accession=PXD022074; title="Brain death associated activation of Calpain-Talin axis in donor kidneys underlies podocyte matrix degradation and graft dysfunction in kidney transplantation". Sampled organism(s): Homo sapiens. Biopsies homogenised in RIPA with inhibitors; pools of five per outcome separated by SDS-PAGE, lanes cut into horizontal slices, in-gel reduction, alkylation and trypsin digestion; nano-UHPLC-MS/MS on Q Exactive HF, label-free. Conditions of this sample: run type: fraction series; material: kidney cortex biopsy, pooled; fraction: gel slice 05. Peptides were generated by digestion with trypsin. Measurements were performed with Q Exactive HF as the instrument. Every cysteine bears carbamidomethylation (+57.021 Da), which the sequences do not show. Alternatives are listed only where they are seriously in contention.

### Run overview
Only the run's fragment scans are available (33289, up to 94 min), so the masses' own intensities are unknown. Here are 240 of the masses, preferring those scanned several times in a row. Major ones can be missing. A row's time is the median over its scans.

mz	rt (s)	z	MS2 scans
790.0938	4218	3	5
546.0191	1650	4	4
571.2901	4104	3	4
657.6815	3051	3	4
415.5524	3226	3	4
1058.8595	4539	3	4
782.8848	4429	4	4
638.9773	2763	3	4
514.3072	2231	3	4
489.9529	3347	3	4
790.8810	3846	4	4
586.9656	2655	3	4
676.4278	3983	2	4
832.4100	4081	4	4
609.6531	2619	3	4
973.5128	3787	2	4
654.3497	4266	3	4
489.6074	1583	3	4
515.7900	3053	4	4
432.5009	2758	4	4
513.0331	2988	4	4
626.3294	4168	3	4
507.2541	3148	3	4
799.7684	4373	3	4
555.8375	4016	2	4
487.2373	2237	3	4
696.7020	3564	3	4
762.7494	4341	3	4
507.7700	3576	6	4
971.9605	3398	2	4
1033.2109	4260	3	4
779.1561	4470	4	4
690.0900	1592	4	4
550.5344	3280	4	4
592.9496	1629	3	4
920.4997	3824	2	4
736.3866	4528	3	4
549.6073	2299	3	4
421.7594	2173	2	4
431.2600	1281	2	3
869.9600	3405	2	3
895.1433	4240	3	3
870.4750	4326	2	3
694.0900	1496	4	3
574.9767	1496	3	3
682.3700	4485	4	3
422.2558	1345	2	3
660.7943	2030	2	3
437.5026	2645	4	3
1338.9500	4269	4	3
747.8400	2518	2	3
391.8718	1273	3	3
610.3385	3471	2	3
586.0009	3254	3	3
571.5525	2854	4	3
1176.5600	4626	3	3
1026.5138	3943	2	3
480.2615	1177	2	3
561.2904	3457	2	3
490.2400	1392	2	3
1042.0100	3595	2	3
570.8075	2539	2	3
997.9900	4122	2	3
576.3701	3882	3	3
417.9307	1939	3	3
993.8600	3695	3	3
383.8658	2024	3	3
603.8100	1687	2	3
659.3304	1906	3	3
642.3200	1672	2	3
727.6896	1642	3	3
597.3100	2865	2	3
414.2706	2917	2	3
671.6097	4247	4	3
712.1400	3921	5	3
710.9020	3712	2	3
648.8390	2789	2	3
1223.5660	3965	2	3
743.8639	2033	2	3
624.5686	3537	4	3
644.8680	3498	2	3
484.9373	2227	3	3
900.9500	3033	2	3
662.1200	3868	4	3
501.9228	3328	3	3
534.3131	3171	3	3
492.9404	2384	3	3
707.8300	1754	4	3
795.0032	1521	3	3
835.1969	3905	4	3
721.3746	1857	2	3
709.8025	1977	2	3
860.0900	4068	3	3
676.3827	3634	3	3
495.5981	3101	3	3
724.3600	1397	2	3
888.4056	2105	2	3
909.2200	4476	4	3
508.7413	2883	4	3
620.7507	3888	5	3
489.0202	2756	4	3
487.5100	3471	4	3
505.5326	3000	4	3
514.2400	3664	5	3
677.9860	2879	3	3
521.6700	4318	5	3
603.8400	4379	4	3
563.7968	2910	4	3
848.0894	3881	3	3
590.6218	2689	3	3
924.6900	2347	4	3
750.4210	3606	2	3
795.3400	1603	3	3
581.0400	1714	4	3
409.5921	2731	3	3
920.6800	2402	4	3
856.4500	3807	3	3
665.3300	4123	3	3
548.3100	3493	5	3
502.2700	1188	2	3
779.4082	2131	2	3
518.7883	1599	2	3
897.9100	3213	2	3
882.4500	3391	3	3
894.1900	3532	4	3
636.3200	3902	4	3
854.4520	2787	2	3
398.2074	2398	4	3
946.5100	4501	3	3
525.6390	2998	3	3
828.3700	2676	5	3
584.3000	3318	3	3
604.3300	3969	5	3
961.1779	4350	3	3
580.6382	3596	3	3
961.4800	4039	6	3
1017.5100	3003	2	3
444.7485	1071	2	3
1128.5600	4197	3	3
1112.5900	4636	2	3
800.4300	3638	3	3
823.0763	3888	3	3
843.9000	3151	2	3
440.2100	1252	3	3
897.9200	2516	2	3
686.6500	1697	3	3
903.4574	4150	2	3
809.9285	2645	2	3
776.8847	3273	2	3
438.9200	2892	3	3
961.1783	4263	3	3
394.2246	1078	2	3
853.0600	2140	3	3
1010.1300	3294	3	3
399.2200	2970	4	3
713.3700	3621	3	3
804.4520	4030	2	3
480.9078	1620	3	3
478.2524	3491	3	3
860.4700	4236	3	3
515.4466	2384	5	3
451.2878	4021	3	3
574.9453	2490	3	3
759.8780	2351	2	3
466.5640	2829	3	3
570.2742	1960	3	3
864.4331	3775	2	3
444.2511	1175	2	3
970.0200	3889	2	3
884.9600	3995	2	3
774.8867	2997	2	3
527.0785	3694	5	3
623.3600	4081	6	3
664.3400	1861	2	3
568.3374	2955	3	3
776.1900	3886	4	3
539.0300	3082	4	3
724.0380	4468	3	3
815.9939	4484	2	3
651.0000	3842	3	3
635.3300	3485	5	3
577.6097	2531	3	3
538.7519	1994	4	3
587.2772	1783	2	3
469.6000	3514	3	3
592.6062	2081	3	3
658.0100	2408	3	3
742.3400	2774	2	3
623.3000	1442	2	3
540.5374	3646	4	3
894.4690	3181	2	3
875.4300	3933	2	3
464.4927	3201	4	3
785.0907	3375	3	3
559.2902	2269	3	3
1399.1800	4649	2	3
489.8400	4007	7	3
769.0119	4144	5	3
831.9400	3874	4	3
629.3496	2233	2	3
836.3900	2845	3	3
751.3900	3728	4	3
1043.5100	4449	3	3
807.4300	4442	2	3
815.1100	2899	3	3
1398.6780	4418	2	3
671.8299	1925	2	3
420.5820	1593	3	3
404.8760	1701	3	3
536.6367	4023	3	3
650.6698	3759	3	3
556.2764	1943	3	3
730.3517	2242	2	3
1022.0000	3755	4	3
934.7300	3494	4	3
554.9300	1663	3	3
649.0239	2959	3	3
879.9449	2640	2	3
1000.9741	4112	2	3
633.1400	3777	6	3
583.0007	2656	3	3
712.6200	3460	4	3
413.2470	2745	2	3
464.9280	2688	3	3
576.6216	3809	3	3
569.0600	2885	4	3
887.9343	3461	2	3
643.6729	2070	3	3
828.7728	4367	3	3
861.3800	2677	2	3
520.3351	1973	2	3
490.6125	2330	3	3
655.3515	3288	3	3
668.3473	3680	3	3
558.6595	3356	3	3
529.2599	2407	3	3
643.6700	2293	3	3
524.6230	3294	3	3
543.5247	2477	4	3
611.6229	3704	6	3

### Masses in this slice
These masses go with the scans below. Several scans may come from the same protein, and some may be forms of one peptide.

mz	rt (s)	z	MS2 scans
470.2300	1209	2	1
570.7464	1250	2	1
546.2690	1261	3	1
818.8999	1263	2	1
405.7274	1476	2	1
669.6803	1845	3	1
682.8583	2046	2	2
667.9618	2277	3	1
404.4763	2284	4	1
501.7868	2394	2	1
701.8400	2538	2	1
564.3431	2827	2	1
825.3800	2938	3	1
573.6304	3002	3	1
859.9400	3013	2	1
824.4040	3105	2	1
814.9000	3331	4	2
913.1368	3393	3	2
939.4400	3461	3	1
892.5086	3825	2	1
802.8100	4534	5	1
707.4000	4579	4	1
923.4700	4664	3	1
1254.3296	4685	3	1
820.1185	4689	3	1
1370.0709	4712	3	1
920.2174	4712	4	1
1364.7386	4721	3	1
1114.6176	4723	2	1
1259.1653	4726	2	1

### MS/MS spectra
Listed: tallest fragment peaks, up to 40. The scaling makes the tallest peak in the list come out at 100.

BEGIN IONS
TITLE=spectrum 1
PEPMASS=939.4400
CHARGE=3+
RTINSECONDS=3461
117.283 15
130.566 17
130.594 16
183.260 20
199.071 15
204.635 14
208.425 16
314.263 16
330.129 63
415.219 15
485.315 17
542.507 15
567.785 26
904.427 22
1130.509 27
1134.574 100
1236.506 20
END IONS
Top candidate: VDDIICDSRYSDIEPSTEGEVIFR as its M+1 isotope
Assignment confidence: 60%
Ion assignments: 330.13 (b3), 567.79 (y10++), 1130.51 (y19++), 1134.57 (y10)

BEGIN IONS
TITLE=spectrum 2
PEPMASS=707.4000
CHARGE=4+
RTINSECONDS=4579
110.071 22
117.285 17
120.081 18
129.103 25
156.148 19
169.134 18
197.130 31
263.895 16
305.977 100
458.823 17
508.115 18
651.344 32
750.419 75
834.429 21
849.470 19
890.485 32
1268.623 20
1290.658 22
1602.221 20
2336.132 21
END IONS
Top candidate: TDLHLAVVPVLTALISYHNYLDKTK as its M+2 isotope
Assignment confidence: 60%
Ion assignments: 110.07 (H immonium), 129.10 (y1-H2O), 651.34 (b6), 750.42 (b7), 849.47 (b8), 890.49 (y15++), 1268.62 (y10)

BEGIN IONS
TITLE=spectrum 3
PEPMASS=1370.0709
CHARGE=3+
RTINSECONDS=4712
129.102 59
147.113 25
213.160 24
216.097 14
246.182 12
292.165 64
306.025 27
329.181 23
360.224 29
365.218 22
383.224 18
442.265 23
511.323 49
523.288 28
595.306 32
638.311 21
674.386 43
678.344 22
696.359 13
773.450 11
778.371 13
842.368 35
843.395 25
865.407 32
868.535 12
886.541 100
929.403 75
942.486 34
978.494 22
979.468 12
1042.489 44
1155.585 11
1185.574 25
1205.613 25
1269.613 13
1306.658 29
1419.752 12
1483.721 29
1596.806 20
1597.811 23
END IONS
Top candidate: IVYKPVSVPGPTLETFVGADINTILITNLLSGM[Oxidation]DYNVK
Assignment confidence: 90%
Ion assignments: 129.10 (y1-H2O), 147.11 (y1), 213.16 (b2), 216.10 (internal-NT), 246.18 (y2), 292.17 (internal-YK), 329.18 (internal-INT), 360.22 (y3), 442.27 (internal-INTI), 523.29 (y4), 595.31 (internal-PGPTLE), 638.31 (y5), 778.37 (y7-CH4SO), 842.37 (y7), 865.41 (y8-CH4SO), 868.54 (b8-H2O), 886.54 (b8), 929.40 (y8), 978.49 (y9-CH4SO), 1042.49 (y9), 1155.59 (y10), 1205.61 (y11-CH4SO), 1269.61 (y11), 1306.66 (y12-CH4SO), 1419.75 (y13-CH4SO)

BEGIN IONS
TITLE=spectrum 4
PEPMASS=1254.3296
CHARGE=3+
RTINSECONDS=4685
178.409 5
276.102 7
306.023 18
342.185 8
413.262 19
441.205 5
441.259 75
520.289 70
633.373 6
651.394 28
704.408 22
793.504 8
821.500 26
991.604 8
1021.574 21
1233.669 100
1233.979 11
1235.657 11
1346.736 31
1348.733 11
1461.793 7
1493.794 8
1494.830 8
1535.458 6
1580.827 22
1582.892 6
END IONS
Top candidate: RGGAVPIGIGIGNADITEM[Oxidation]QTISFIPDFAVAIPTFR
Assignment confidence: 90%
Ion assignments: 276.10 (internal-M[Oxidation]Q), 342.19 (b4), 413.26 (a5), 441.26 (b5), 520.29 (y4), 633.37 (y5), 651.39 (b7), 704.41 (y6), 793.50 (a9), 821.50 (b9), 991.60 (b11), 1021.57 (y9), 1233.67 (y11), 1346.74 (y12), 1348.73 (b15), 1461.79 (b16), 1493.79 (y13), 1580.83 (y14)

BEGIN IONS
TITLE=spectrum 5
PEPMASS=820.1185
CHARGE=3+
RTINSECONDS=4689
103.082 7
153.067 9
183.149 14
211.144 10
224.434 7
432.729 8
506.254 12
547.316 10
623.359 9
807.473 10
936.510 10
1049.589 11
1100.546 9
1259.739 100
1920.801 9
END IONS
Top candidate: LTHISATASM[Oxidation]AVPLLEFLSTLAR
Assignment confidence: 90%
Ion assignments: 183.15 (internal-PL-CO), 211.14 (internal-PL), 432.73 (b9-H2O++), 506.25 (b10-H2O++), 547.32 (y5), 623.36 (b6), 807.47 (y7), 936.51 (y8), 1049.59 (y9), 1100.55 (b11), 1259.74 (y11)

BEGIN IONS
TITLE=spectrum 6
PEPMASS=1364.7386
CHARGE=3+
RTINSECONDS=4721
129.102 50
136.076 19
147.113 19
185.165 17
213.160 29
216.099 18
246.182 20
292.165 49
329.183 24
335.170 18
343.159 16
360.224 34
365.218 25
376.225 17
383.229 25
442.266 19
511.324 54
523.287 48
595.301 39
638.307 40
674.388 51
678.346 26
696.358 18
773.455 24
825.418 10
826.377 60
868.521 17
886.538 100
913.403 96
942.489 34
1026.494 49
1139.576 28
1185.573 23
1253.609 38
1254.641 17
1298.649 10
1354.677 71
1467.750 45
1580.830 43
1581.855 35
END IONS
Against scan 3, this peptide measures about 16.00 Da lighter. Recurring here: that scan's b2, b8, y1, y2, y3, y4 and y5. Moved by the same mass: scan 3's y7 to 826.38, y8 to 913.40, y9 to 1026.49, y10 to 1139.58, y11 to 1253.61.
Top candidate: IVYKPVSVPGPTLETFVGADINTILITNLLSGMDYNVK
Assignment confidence: 90%
Ion assignments: 129.10 (y1-H2O), 136.08 (Y immonium), 147.11 (y1), 185.17 (a2), 213.16 (b2), 216.10 (internal-NT), 246.18 (y2), 292.17 (internal-YK), 329.18 (internal-INT), 343.16 (internal-DIN), 360.22 (y3), 376.23 (b3), 383.23 (internal-PVSV), 442.27 (internal-INTI), 523.29 (y4), 638.31 (y5), 826.38 (y7), 868.52 (b8-H2O), 886.54 (b8), 913.40 (y8), 1026.49 (y9), 1139.58 (y10), 1253.61 (y11), 1354.68 (y12), 1467.75 (y13), 1580.83 (y14)

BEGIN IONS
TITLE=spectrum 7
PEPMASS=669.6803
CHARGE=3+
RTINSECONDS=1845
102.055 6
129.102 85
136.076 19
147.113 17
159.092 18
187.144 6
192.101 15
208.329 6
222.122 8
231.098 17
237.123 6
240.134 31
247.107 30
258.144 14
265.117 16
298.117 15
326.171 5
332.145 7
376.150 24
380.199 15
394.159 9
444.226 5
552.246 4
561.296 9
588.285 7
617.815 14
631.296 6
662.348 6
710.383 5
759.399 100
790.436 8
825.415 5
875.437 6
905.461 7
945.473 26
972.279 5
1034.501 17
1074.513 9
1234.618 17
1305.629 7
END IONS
Top candidate: EKTETLASLEDTKQTNAK
Assignment confidence: 90%
Ion assignments: 102.06 (a1), 129.10 (y1-H2O), 147.11 (y1), 240.13 (b2-H2O), 258.14 (b2), 332.15 (internal-TET), 444.23 (y8-H2O++), 561.30 (y5), 617.82 (y11++), 790.44 (y7), 875.44 (y16++), 905.46 (y8), 1034.50 (y9), 1234.62 (y11)

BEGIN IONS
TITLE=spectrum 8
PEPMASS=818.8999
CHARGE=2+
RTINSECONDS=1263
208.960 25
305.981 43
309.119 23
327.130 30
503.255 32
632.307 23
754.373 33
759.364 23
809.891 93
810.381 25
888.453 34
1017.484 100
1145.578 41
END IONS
Top candidate: ESQFKEKQEEQAR
Assignment confidence: 99%
Ion assignments: 327.13 (b3-H2O), 503.26 (y4), 632.31 (y5), 754.37 (y12++), 809.89 (parent-H2O++), 810.38 (parent-NH3++), 888.45 (y7), 1017.48 (y8), 1145.58 (y9)

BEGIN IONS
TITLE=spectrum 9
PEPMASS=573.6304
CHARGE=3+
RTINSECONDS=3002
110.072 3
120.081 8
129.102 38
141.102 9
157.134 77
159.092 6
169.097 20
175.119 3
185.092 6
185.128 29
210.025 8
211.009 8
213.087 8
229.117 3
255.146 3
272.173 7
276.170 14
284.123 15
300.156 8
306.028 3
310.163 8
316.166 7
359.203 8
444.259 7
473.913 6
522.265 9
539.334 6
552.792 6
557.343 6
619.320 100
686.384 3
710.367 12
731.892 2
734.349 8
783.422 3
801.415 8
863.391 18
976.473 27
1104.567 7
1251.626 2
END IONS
Top candidate: ALDPAFKIEDPYSPR
Assignment confidence: 99%
Ion assignments: 120.08 (F immonium), 141.10 (internal-PA-CO), 157.13 (a2), 169.10 (internal-PA), 175.12 (y1), 185.09 (internal-SP), 185.13 (b2), 213.09 (internal-DP), 229.12 (internal-LD), 255.15 (y2-NH3), 272.17 (y2), 276.17 (internal-FK), 284.12 (internal-DPA), 300.16 (b3), 310.16 (y5++), 316.17 (internal-PAF), 359.20 (y3), 444.26 (internal-PAFK), 473.91 (y12+++), 522.27 (y4), 552.79 (y9++), 557.34 (internal-PAFKI), 619.32 (y5), 686.38 (internal-PAFKIE), 710.37 (y12++), 734.35 (y6), 863.39 (y7), 976.47 (y8), 1104.57 (y9), 1251.63 (y10)

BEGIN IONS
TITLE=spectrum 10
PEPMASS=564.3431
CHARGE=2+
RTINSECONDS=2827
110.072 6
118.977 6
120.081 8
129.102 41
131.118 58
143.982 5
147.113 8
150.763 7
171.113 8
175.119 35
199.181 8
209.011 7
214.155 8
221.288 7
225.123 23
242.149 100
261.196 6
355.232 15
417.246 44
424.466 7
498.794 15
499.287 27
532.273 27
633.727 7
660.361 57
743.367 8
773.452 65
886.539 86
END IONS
Top candidate: LQLLKDLER
Assignment confidence: 99%
Ion assignments: 175.12 (y1), 214.16 (a2), 225.12 (b2-NH3), 242.15 (b2), 355.23 (b3), 417.25 (y3), 498.79 (y8-H2O++), 499.29 (y8-NH3++), 532.27 (y4), 660.36 (y5), 773.45 (y6), 886.54 (y7)

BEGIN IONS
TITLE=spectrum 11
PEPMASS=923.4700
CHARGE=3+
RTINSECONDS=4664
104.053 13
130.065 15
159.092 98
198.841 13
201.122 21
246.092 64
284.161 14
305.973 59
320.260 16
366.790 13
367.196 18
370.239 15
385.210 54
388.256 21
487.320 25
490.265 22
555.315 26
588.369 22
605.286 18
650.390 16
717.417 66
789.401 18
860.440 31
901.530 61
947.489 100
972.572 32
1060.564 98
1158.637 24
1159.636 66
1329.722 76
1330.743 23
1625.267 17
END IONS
Top candidate: MNLDLLQEHSDEAIWAALETVQLK as its M+1 isotope
Assignment confidence: 80%
Other contenders: MNLDLLQ[Deamidated]EHSDEAIWAALETVQLK - 5%
Either deamidation, or the instrument picked a heavier isotope.
Ion assignments for the leading candidate: 104.05 (M immonium), 159.09 (W immonium), 246.09 (b2), 385.21 (internal-AALE), 388.26 (y3), 487.32 (y4), 588.37 (y5), 717.42 (y6), 901.53 (y8), 972.57 (y9), 1158.64 (y10), 1159.64 (y10 isotope)

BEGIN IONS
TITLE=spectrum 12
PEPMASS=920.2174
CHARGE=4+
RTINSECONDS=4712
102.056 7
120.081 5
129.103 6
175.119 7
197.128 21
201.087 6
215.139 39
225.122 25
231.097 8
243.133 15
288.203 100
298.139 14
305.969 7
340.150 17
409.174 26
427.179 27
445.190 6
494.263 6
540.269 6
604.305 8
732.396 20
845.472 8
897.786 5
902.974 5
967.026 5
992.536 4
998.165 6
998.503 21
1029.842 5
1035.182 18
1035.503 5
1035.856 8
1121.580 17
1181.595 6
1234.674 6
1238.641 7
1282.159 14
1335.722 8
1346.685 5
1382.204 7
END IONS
Top candidate: ELDSLQTEAESLDNTVKELAEQLEFIKNSDIR
Assignment confidence: 90%
Ion assignments: 102.06 (a1), 120.08 (F immonium), 175.12 (y1), 201.09 (internal-EA), 215.14 (a2), 225.12 (b2-H2O), 231.10 (internal-TE), 243.13 (b2), 288.20 (y2), 340.15 (b3-H2O), 427.18 (b4-H2O), 445.19 (b4), 540.27 (b5-H2O), 604.31 (y5), 732.40 (y6), 845.47 (y7), 897.79 (y23+++), 902.97 (y15++), 967.03 (y16++), 992.54 (y8), 998.17 (y26+++), 1121.58 (y9), 1181.60 (y20++), 1234.67 (y10)

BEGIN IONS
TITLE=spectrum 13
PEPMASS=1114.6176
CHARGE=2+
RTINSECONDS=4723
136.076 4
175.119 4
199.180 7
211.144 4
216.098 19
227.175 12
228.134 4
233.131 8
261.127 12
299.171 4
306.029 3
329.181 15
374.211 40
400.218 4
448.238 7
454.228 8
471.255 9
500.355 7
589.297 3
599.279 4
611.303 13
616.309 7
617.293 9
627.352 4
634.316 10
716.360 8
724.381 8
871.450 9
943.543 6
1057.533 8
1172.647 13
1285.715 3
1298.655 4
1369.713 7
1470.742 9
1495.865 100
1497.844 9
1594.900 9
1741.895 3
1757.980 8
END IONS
Top candidate: TNLAAYVPLLTQGWAEILVR
Assignment confidence: 90%
Ion assignments: 136.08 (Y immonium), 175.12 (y1), 199.18 (internal-LL-CO), 211.14 (internal-PL), 216.10 (b2), 227.18 (internal-LL), 228.13 (internal-NL), 299.17 (internal-NLA), 329.18 (b3), 400.22 (b4), 454.23 (b5-NH3), 471.26 (b5), 500.36 (y4), 616.31 (b6-H2O), 617.29 (b6-NH3), 634.32 (b6), 716.36 (b7-NH3), 1172.65 (y10), 1285.72 (b12), 1495.87 (y13), 1757.98 (y15)

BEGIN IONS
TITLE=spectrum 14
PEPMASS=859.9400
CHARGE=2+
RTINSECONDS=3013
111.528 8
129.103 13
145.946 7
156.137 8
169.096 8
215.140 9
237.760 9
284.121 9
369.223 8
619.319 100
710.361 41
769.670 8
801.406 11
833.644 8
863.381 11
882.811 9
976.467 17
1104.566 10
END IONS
The same neutral mass as scan 9, at another charge and at about the same time. The peaks in common include scan 9's y5, y7, y8, y9 and y12++.
Top candidate: ALDPAFKIEDPYSPR
Assignment confidence: 90%
Ion assignments: 169.10 (internal-PA), 284.12 (internal-DPA), 619.32 (y5), 710.36 (y12++), 863.38 (y7), 976.47 (y8), 1104.57 (y9)

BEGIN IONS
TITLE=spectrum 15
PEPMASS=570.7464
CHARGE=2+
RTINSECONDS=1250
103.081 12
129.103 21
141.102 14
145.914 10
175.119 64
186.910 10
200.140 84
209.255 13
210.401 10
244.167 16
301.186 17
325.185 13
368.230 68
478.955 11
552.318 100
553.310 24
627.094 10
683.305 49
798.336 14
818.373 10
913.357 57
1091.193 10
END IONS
Top candidate: NIDDCPNHR
Assignment confidence: 99%
Ion assignments: 175.12 (y1), 200.14 (a2), 683.31 (y5), 798.34 (y6), 913.36 (y7)

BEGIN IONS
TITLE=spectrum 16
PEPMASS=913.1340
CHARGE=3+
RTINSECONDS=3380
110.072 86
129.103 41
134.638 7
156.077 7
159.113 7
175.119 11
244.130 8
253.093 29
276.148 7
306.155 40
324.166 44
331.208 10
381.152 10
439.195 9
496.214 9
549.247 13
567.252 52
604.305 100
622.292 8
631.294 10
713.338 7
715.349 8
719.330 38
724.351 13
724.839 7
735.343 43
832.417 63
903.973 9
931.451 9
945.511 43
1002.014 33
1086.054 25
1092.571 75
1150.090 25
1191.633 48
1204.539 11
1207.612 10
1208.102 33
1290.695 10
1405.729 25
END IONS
Top candidate: SVHN[Deamidated]GAPAPVSGEKDVVFLLDGSEGVR
Assignment confidence: 99%
Ion assignments: 110.07 (H immonium), 159.11 (a2), 175.12 (y1), 244.13 (internal-KD), 253.09 (internal-HN[Deamidated]), 306.16 (b3-H2O), 324.17 (b3), 331.21 (y3), 381.15 (internal-HN[Deamidated]GA), 439.20 (b4), 496.21 (b5), 549.25 (b6-H2O), 567.25 (b6), 604.31 (y6), 715.35 (b15-H2O++), 719.33 (y7), 724.35 (b15++), 735.34 (b8), 832.42 (y8), 903.97 (y17++), 931.45 (b10), 945.51 (y9), 1002.01 (y19++), 1086.05 (y21++), 1092.57 (y10), 1150.09 (y23++), 1191.63 (y11), 1204.54 (b13), 1207.61 (y24++), 1290.70 (y12), 1405.73 (y13)

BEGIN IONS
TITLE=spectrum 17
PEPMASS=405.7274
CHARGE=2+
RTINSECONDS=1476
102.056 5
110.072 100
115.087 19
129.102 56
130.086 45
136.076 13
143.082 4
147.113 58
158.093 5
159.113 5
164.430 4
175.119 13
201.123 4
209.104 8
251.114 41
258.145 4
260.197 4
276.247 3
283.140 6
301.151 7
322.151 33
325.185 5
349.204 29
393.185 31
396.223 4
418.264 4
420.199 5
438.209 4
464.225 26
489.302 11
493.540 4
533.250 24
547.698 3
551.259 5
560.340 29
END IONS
Top candidate: YSGRSIK
Assignment confidence: 75%
Ion assignments: 129.10 (y1-H2O), 130.09 (y1-NH3), 136.08 (Y immonium), 147.11 (y1), 260.20 (y2), 464.23 (b4), 533.25 (b5-H2O), 551.26 (b5)

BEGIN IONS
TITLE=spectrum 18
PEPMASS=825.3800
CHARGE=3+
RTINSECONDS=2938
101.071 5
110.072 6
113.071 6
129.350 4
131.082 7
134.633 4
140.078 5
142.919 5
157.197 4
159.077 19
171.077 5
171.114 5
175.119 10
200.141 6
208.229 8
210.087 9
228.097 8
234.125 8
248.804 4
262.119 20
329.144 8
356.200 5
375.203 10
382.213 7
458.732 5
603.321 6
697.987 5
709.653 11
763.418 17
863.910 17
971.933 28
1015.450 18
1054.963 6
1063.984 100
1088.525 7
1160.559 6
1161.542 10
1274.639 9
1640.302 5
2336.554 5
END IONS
Top candidate: ASSTPSSETQEEFVDDFRVGER as its M+1 isotope
Assignment confidence: 90%
Ion assignments: 101.07 (Q immonium), 131.08 (a2), 159.08 (b2), 175.12 (y1), 228.10 (b3-H2O), 329.14 (b4-H2O), 382.21 (y6++), 763.42 (y6), 863.91 (y14++), 971.93 (y16++), 1015.45 (y17++), 1054.96 (y18-H2O++), 1063.98 (y18++)

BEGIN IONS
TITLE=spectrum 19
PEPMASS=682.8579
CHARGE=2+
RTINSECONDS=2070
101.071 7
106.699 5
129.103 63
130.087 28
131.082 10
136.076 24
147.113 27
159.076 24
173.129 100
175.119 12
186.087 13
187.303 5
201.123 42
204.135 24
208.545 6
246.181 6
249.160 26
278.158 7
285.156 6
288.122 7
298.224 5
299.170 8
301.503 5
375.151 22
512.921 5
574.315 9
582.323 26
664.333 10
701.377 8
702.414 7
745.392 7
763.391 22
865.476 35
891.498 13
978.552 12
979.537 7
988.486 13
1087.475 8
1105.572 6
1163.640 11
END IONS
Top candidate: SATDVKVTADMVK
Assignment confidence: 99%
Ion assignments: 129.10 (y1-H2O), 130.09 (y1-NH3), 131.08 (a2), 147.11 (y1), 159.08 (b2), 246.18 (y2), 375.15 (b4), 664.33 (y6), 701.38 (b7), 745.39 (y7-H2O), 763.39 (y7), 891.50 (y8), 988.49 (b10), 1105.57 (y10)
Probably mixed in: TVGQLYKEQLGK [z=2] - 201.12 (b2), 204.14 (y2), 574.32 (y5), 702.41 (y6), 865.48 (y7), 1163.64 (y10)

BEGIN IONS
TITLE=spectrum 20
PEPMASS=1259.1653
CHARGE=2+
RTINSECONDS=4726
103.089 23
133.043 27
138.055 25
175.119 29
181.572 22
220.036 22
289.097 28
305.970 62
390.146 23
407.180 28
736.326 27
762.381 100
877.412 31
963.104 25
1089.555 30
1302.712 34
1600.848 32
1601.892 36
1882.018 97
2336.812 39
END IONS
Top candidate: FVCQTPAIADIVILVDGSWSIGR
Assignment confidence: 90%
Ion assignments: 133.04 (C(cam) immonium), 175.12 (y1), 407.18 (b3), 762.38 (y7), 877.41 (y8), 1089.56 (y10), 1600.85 (y15), 1882.02 (y18)

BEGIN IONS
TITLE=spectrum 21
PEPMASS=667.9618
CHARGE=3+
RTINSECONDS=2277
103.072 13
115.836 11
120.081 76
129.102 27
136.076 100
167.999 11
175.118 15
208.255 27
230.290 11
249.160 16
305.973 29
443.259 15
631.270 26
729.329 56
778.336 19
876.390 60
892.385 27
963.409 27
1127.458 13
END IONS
Top candidate: REEESFNAYFSNEHSR
Assignment confidence: 90%
Ion assignments: 120.08 (F immonium), 136.08 (Y immonium), 175.12 (y1), 631.27 (b5), 729.33 (y6), 778.34 (b6), 876.39 (y7), 892.39 (b7), 963.41 (b8)

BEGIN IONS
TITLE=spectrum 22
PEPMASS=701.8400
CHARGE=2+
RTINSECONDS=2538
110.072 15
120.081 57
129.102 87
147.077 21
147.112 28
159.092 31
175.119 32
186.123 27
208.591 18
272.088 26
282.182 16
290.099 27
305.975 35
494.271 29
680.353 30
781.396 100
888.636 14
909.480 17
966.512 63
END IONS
Top candidate: SSDFGKTWGVYR
Assignment confidence: 99%
Ion assignments: 120.08 (F immonium), 147.08 (a2), 159.09 (W immonium), 175.12 (y1), 186.12 (internal-GK), 272.09 (b3-H2O), 290.10 (b3), 494.27 (y4), 680.35 (y5), 781.40 (y6), 966.51 (y8)

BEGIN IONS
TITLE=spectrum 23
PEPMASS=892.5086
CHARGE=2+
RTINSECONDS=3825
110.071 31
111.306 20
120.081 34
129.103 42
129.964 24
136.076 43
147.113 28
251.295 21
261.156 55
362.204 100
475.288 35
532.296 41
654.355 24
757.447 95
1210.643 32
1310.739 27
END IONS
Top candidate: [Acetyl]-LDQRVPQIAFVITGGK
Assignment confidence: 85%
Ion assignments: 120.08 (F immonium), 129.10 (y1-H2O), 147.11 (y1), 261.16 (y3), 362.20 (y4), 475.29 (y5), 532.30 (b9++), 654.36 (b5), 757.45 (y14++)

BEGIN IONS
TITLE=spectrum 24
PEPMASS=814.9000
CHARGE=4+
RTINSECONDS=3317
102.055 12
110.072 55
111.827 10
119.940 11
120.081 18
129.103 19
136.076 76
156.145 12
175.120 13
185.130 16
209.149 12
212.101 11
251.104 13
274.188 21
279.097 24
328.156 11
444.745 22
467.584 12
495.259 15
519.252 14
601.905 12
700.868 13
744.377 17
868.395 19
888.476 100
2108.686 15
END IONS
Top candidate: no peptide assigned

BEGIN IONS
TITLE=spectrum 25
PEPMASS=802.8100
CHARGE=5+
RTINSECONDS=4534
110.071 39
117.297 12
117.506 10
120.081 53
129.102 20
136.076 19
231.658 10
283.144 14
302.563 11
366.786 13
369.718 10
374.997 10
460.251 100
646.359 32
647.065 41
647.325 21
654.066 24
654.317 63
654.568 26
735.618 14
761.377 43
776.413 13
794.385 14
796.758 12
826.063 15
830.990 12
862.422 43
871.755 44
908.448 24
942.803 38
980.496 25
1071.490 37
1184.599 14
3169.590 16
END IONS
Top candidate: ADLEKLTSLSDRYVSHFETEGPHVLLYFDSVPTSR as its M+1 isotope
Assignment confidence: 60%
Ion assignments: 110.07 (H immonium), 120.08 (F immonium), 136.08 (Y immonium), 460.25 (y4), 646.36 (y6), 761.38 (y7), 826.06 (b22+++), 871.76 (b23+++), 908.45 (y8), 1071.49 (y9), 1184.60 (y10)

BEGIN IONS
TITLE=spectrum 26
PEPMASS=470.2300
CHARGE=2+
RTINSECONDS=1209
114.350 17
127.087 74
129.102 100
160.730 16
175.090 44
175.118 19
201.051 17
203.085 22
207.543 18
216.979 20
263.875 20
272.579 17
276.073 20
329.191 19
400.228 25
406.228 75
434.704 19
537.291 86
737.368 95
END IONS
Top candidate: AMAEHAGPR
Assignment confidence: 90%
Ion assignments: 175.09 (a2), 175.12 (y1), 203.09 (b2), 329.19 (y3), 400.23 (y4), 434.70 (y8++), 537.29 (y5), 737.37 (y7)

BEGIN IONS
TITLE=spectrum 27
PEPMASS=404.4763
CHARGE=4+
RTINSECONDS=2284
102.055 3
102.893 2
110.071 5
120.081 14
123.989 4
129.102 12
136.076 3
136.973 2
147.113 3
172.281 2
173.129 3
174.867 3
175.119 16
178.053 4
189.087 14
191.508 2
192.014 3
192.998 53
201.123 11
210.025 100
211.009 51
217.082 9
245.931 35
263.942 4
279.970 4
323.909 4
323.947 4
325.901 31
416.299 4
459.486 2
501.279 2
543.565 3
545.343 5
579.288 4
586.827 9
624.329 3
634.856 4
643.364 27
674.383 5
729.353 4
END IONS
Top candidate: ISELERNVEELKR
Assignment confidence: 99%
Ion assignments: 102.06 (E immonium), 173.13 (a2), 175.12 (y1), 201.12 (b2), 416.30 (y3), 501.28 (y12+++), 545.34 (y4), 586.83 (y9++), 634.86 (y10-NH3++), 643.36 (y10++), 674.38 (y5)

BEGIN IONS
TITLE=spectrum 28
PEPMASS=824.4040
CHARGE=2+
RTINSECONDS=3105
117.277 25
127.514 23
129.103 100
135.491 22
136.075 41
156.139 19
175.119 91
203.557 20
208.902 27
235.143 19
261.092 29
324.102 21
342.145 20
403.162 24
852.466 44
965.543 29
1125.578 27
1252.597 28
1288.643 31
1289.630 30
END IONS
Top candidate: EMVYCLEQGLIHR
Assignment confidence: 99%
Ion assignments: 136.08 (Y immonium), 175.12 (y1), 261.09 (b2), 324.10 (internal-YC), 342.15 (b3-H2O), 403.16 (internal-CLE), 852.47 (y7), 965.54 (y8), 1125.58 (y9), 1288.64 (y10)

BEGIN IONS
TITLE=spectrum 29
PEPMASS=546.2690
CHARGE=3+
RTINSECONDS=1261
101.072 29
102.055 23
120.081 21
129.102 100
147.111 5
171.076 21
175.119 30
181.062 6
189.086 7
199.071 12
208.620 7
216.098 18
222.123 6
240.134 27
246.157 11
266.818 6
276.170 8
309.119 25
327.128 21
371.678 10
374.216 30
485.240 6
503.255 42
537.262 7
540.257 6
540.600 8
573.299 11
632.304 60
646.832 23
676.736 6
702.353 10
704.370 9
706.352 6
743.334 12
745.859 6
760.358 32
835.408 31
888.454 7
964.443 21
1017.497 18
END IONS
Same neutral mass as scan 8, at another charge and at about the same time. The peaks in common include that scan's y4, y5, y7 and y8.
Top candidate: ESQFKEKQEEQAR
Assignment confidence: 99%
Ion assignments: 101.07 (Q immonium), 102.06 (a1), 120.08 (F immonium), 175.12 (y1), 189.09 (a2), 199.07 (b2-H2O), 216.10 (internal-SQ), 246.16 (y2), 276.17 (internal-FK), 327.13 (b3-H2O), 371.68 (y6-H2O++), 374.22 (y3), 503.26 (y4), 573.30 (y9++), 632.30 (y5), 646.83 (y10++), 702.35 (y11-NH3++), 743.33 (y6-NH3), 745.86 (y12-NH3++), 760.36 (y6), 888.45 (y7), 1017.50 (y8)

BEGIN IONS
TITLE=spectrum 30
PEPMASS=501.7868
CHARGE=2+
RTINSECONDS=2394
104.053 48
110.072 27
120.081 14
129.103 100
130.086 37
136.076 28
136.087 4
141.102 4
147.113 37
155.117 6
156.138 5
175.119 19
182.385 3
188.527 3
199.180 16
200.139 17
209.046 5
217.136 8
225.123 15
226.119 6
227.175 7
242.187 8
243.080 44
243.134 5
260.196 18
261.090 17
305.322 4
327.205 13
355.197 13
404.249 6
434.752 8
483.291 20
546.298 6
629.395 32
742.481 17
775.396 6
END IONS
Top candidate: [Acetyl]-SMLKPSGLK
Assignment confidence: 90%
Ion assignments: 104.05 (M immonium), 129.10 (y1-H2O), 130.09 (y1-NH3), 147.11 (y1), 242.19 (y2-H2O), 243.08 (b2-H2O), 260.20 (y2), 261.09 (b2), 355.20 (internal-PSGL), 404.25 (y4), 483.29 (y5-H2O), 629.40 (y6), 742.48 (y7)

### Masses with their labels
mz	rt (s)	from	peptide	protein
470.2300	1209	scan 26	AMAEHAGPR	MROH1
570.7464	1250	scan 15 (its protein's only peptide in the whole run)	NIDDCPNHR	NOTCH2 (rests on one peptide)
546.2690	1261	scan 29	ESQFKEKQEEQAR	LAMB1
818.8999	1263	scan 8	ESQFKEKQEEQAR	LAMB1
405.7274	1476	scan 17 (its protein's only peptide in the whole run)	YSGRSIK (uncertain)	MAP3K19, if the peptide is right (rests on one peptide)
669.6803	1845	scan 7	EKTETLASLEDTKQTNAK	CLIP1
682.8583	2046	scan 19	SATDVKVTADMVK	LAMB1
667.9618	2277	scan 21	REEESFNAYFSNEHSR	CROCC
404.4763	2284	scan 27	ISELERNVEELKR	LAMB1
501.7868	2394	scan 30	[Acetyl]-SMLKPSGLK	CLIP1
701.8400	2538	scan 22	SSDFGKTWGVYR	LAMB1
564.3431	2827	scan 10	LQLLKDLER	LAMB1
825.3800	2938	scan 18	ASSTPSSETQEEFVDDFRVGER as its M+1 isotope	CLIP1
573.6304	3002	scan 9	ALDPAFKIEDPYSPR	LAMB1
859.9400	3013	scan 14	ALDPAFKIEDPYSPR	LAMB1
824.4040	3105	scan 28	EMVYCLEQGLIHR	TSC2
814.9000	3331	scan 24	not assigned	-
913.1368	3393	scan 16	SVHN[Deamidated]GAPAPVSGEKDVVFLLDGSEGVR	COL6A3
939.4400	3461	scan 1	VDDIICDSRYSDIEPSTEGEVIFR as its M+1 isotope (uncertain)	LAMB1, if the peptide is right
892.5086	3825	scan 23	[Acetyl]-LDQRVPQIAFVITGGK	COL6A3
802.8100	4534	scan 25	ADLEKLTSLSDRYVSHFETEGPHVLLYFDSVPTSR as its M+1 isotope (uncertain)	C4A (or a close relative), if the peptide is right
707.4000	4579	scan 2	TDLHLAVVPVLTALISYHNYLDKTK as its M+2 isotope (uncertain)	TSC2, if the peptide is right
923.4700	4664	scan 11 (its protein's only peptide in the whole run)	MNLDLLQEHSDEAIWAALETVQLK as its M+1 isotope (uncertain)	ABCC6 (rests on one peptide)
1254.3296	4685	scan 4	RGGAVPIGIGIGNADITEM[Oxidation]QTISFIPDFAVAIPTFR	COL6A3
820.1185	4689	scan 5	LTHISATASM[Oxidation]AVPLLEFLSTLAR	TSC2
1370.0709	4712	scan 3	IVYKPVSVPGPTLETFVGADINTILITNLLSGM[Oxidation]DYNVK	COL14A1
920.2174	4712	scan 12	ELDSLQTEAESLDNTVKELAEQLEFIKNSDIR	LAMB1
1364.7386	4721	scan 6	IVYKPVSVPGPTLETFVGADINTILITNLLSGMDYNVK	COL14A1
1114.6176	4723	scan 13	TNLAAYVPLLTQGWAEILVR	TSC2
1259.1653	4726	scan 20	FVCQTPAIADIVILVDGSWSIGR	COL14A1

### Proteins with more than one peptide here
- Scans 3, 6 and 20: 2 peptides of Collagen alpha-1(XIV) chain (COL14A1, Q05707). These scans cover residues 149-171 and 861-898 of its 1796 residues.
- Scans 4, 16 and 23: 3 peptides of Collagen alpha-3(VI) chain (COL6A3, P12111). These scans cover residues 1015-1041, 1157-1192 and 1739-1754 of its 3177 residues.
- Scans 5, 13 and 28: 3 peptides of Tuberin (TSC2, P49815). These scans cover residues 787-799, 830-852 and 1181-1200 of its 1807 residues. Scan 2 may belong here too.
- Scans 7, 18 and 30: 3 peptides of CAP-Gly domain-containing linker protein 1 (CLIP1, P30622). These scans cover residues 2-10, 42-63 and 1101-1118 of its 1438 residues.
- Scans 8, 9, 10, 12, 14, 19, 22, 27 and 29: 7 peptides of Laminin subunit beta-1 (LAMB1, P07942). These scans cover residues 153-164, 209-223, 1284-1315, 1364-1376, 1584-1596, 1648-1660 and 1737-1745 of its 1786 residues. Scan 1 may belong here too.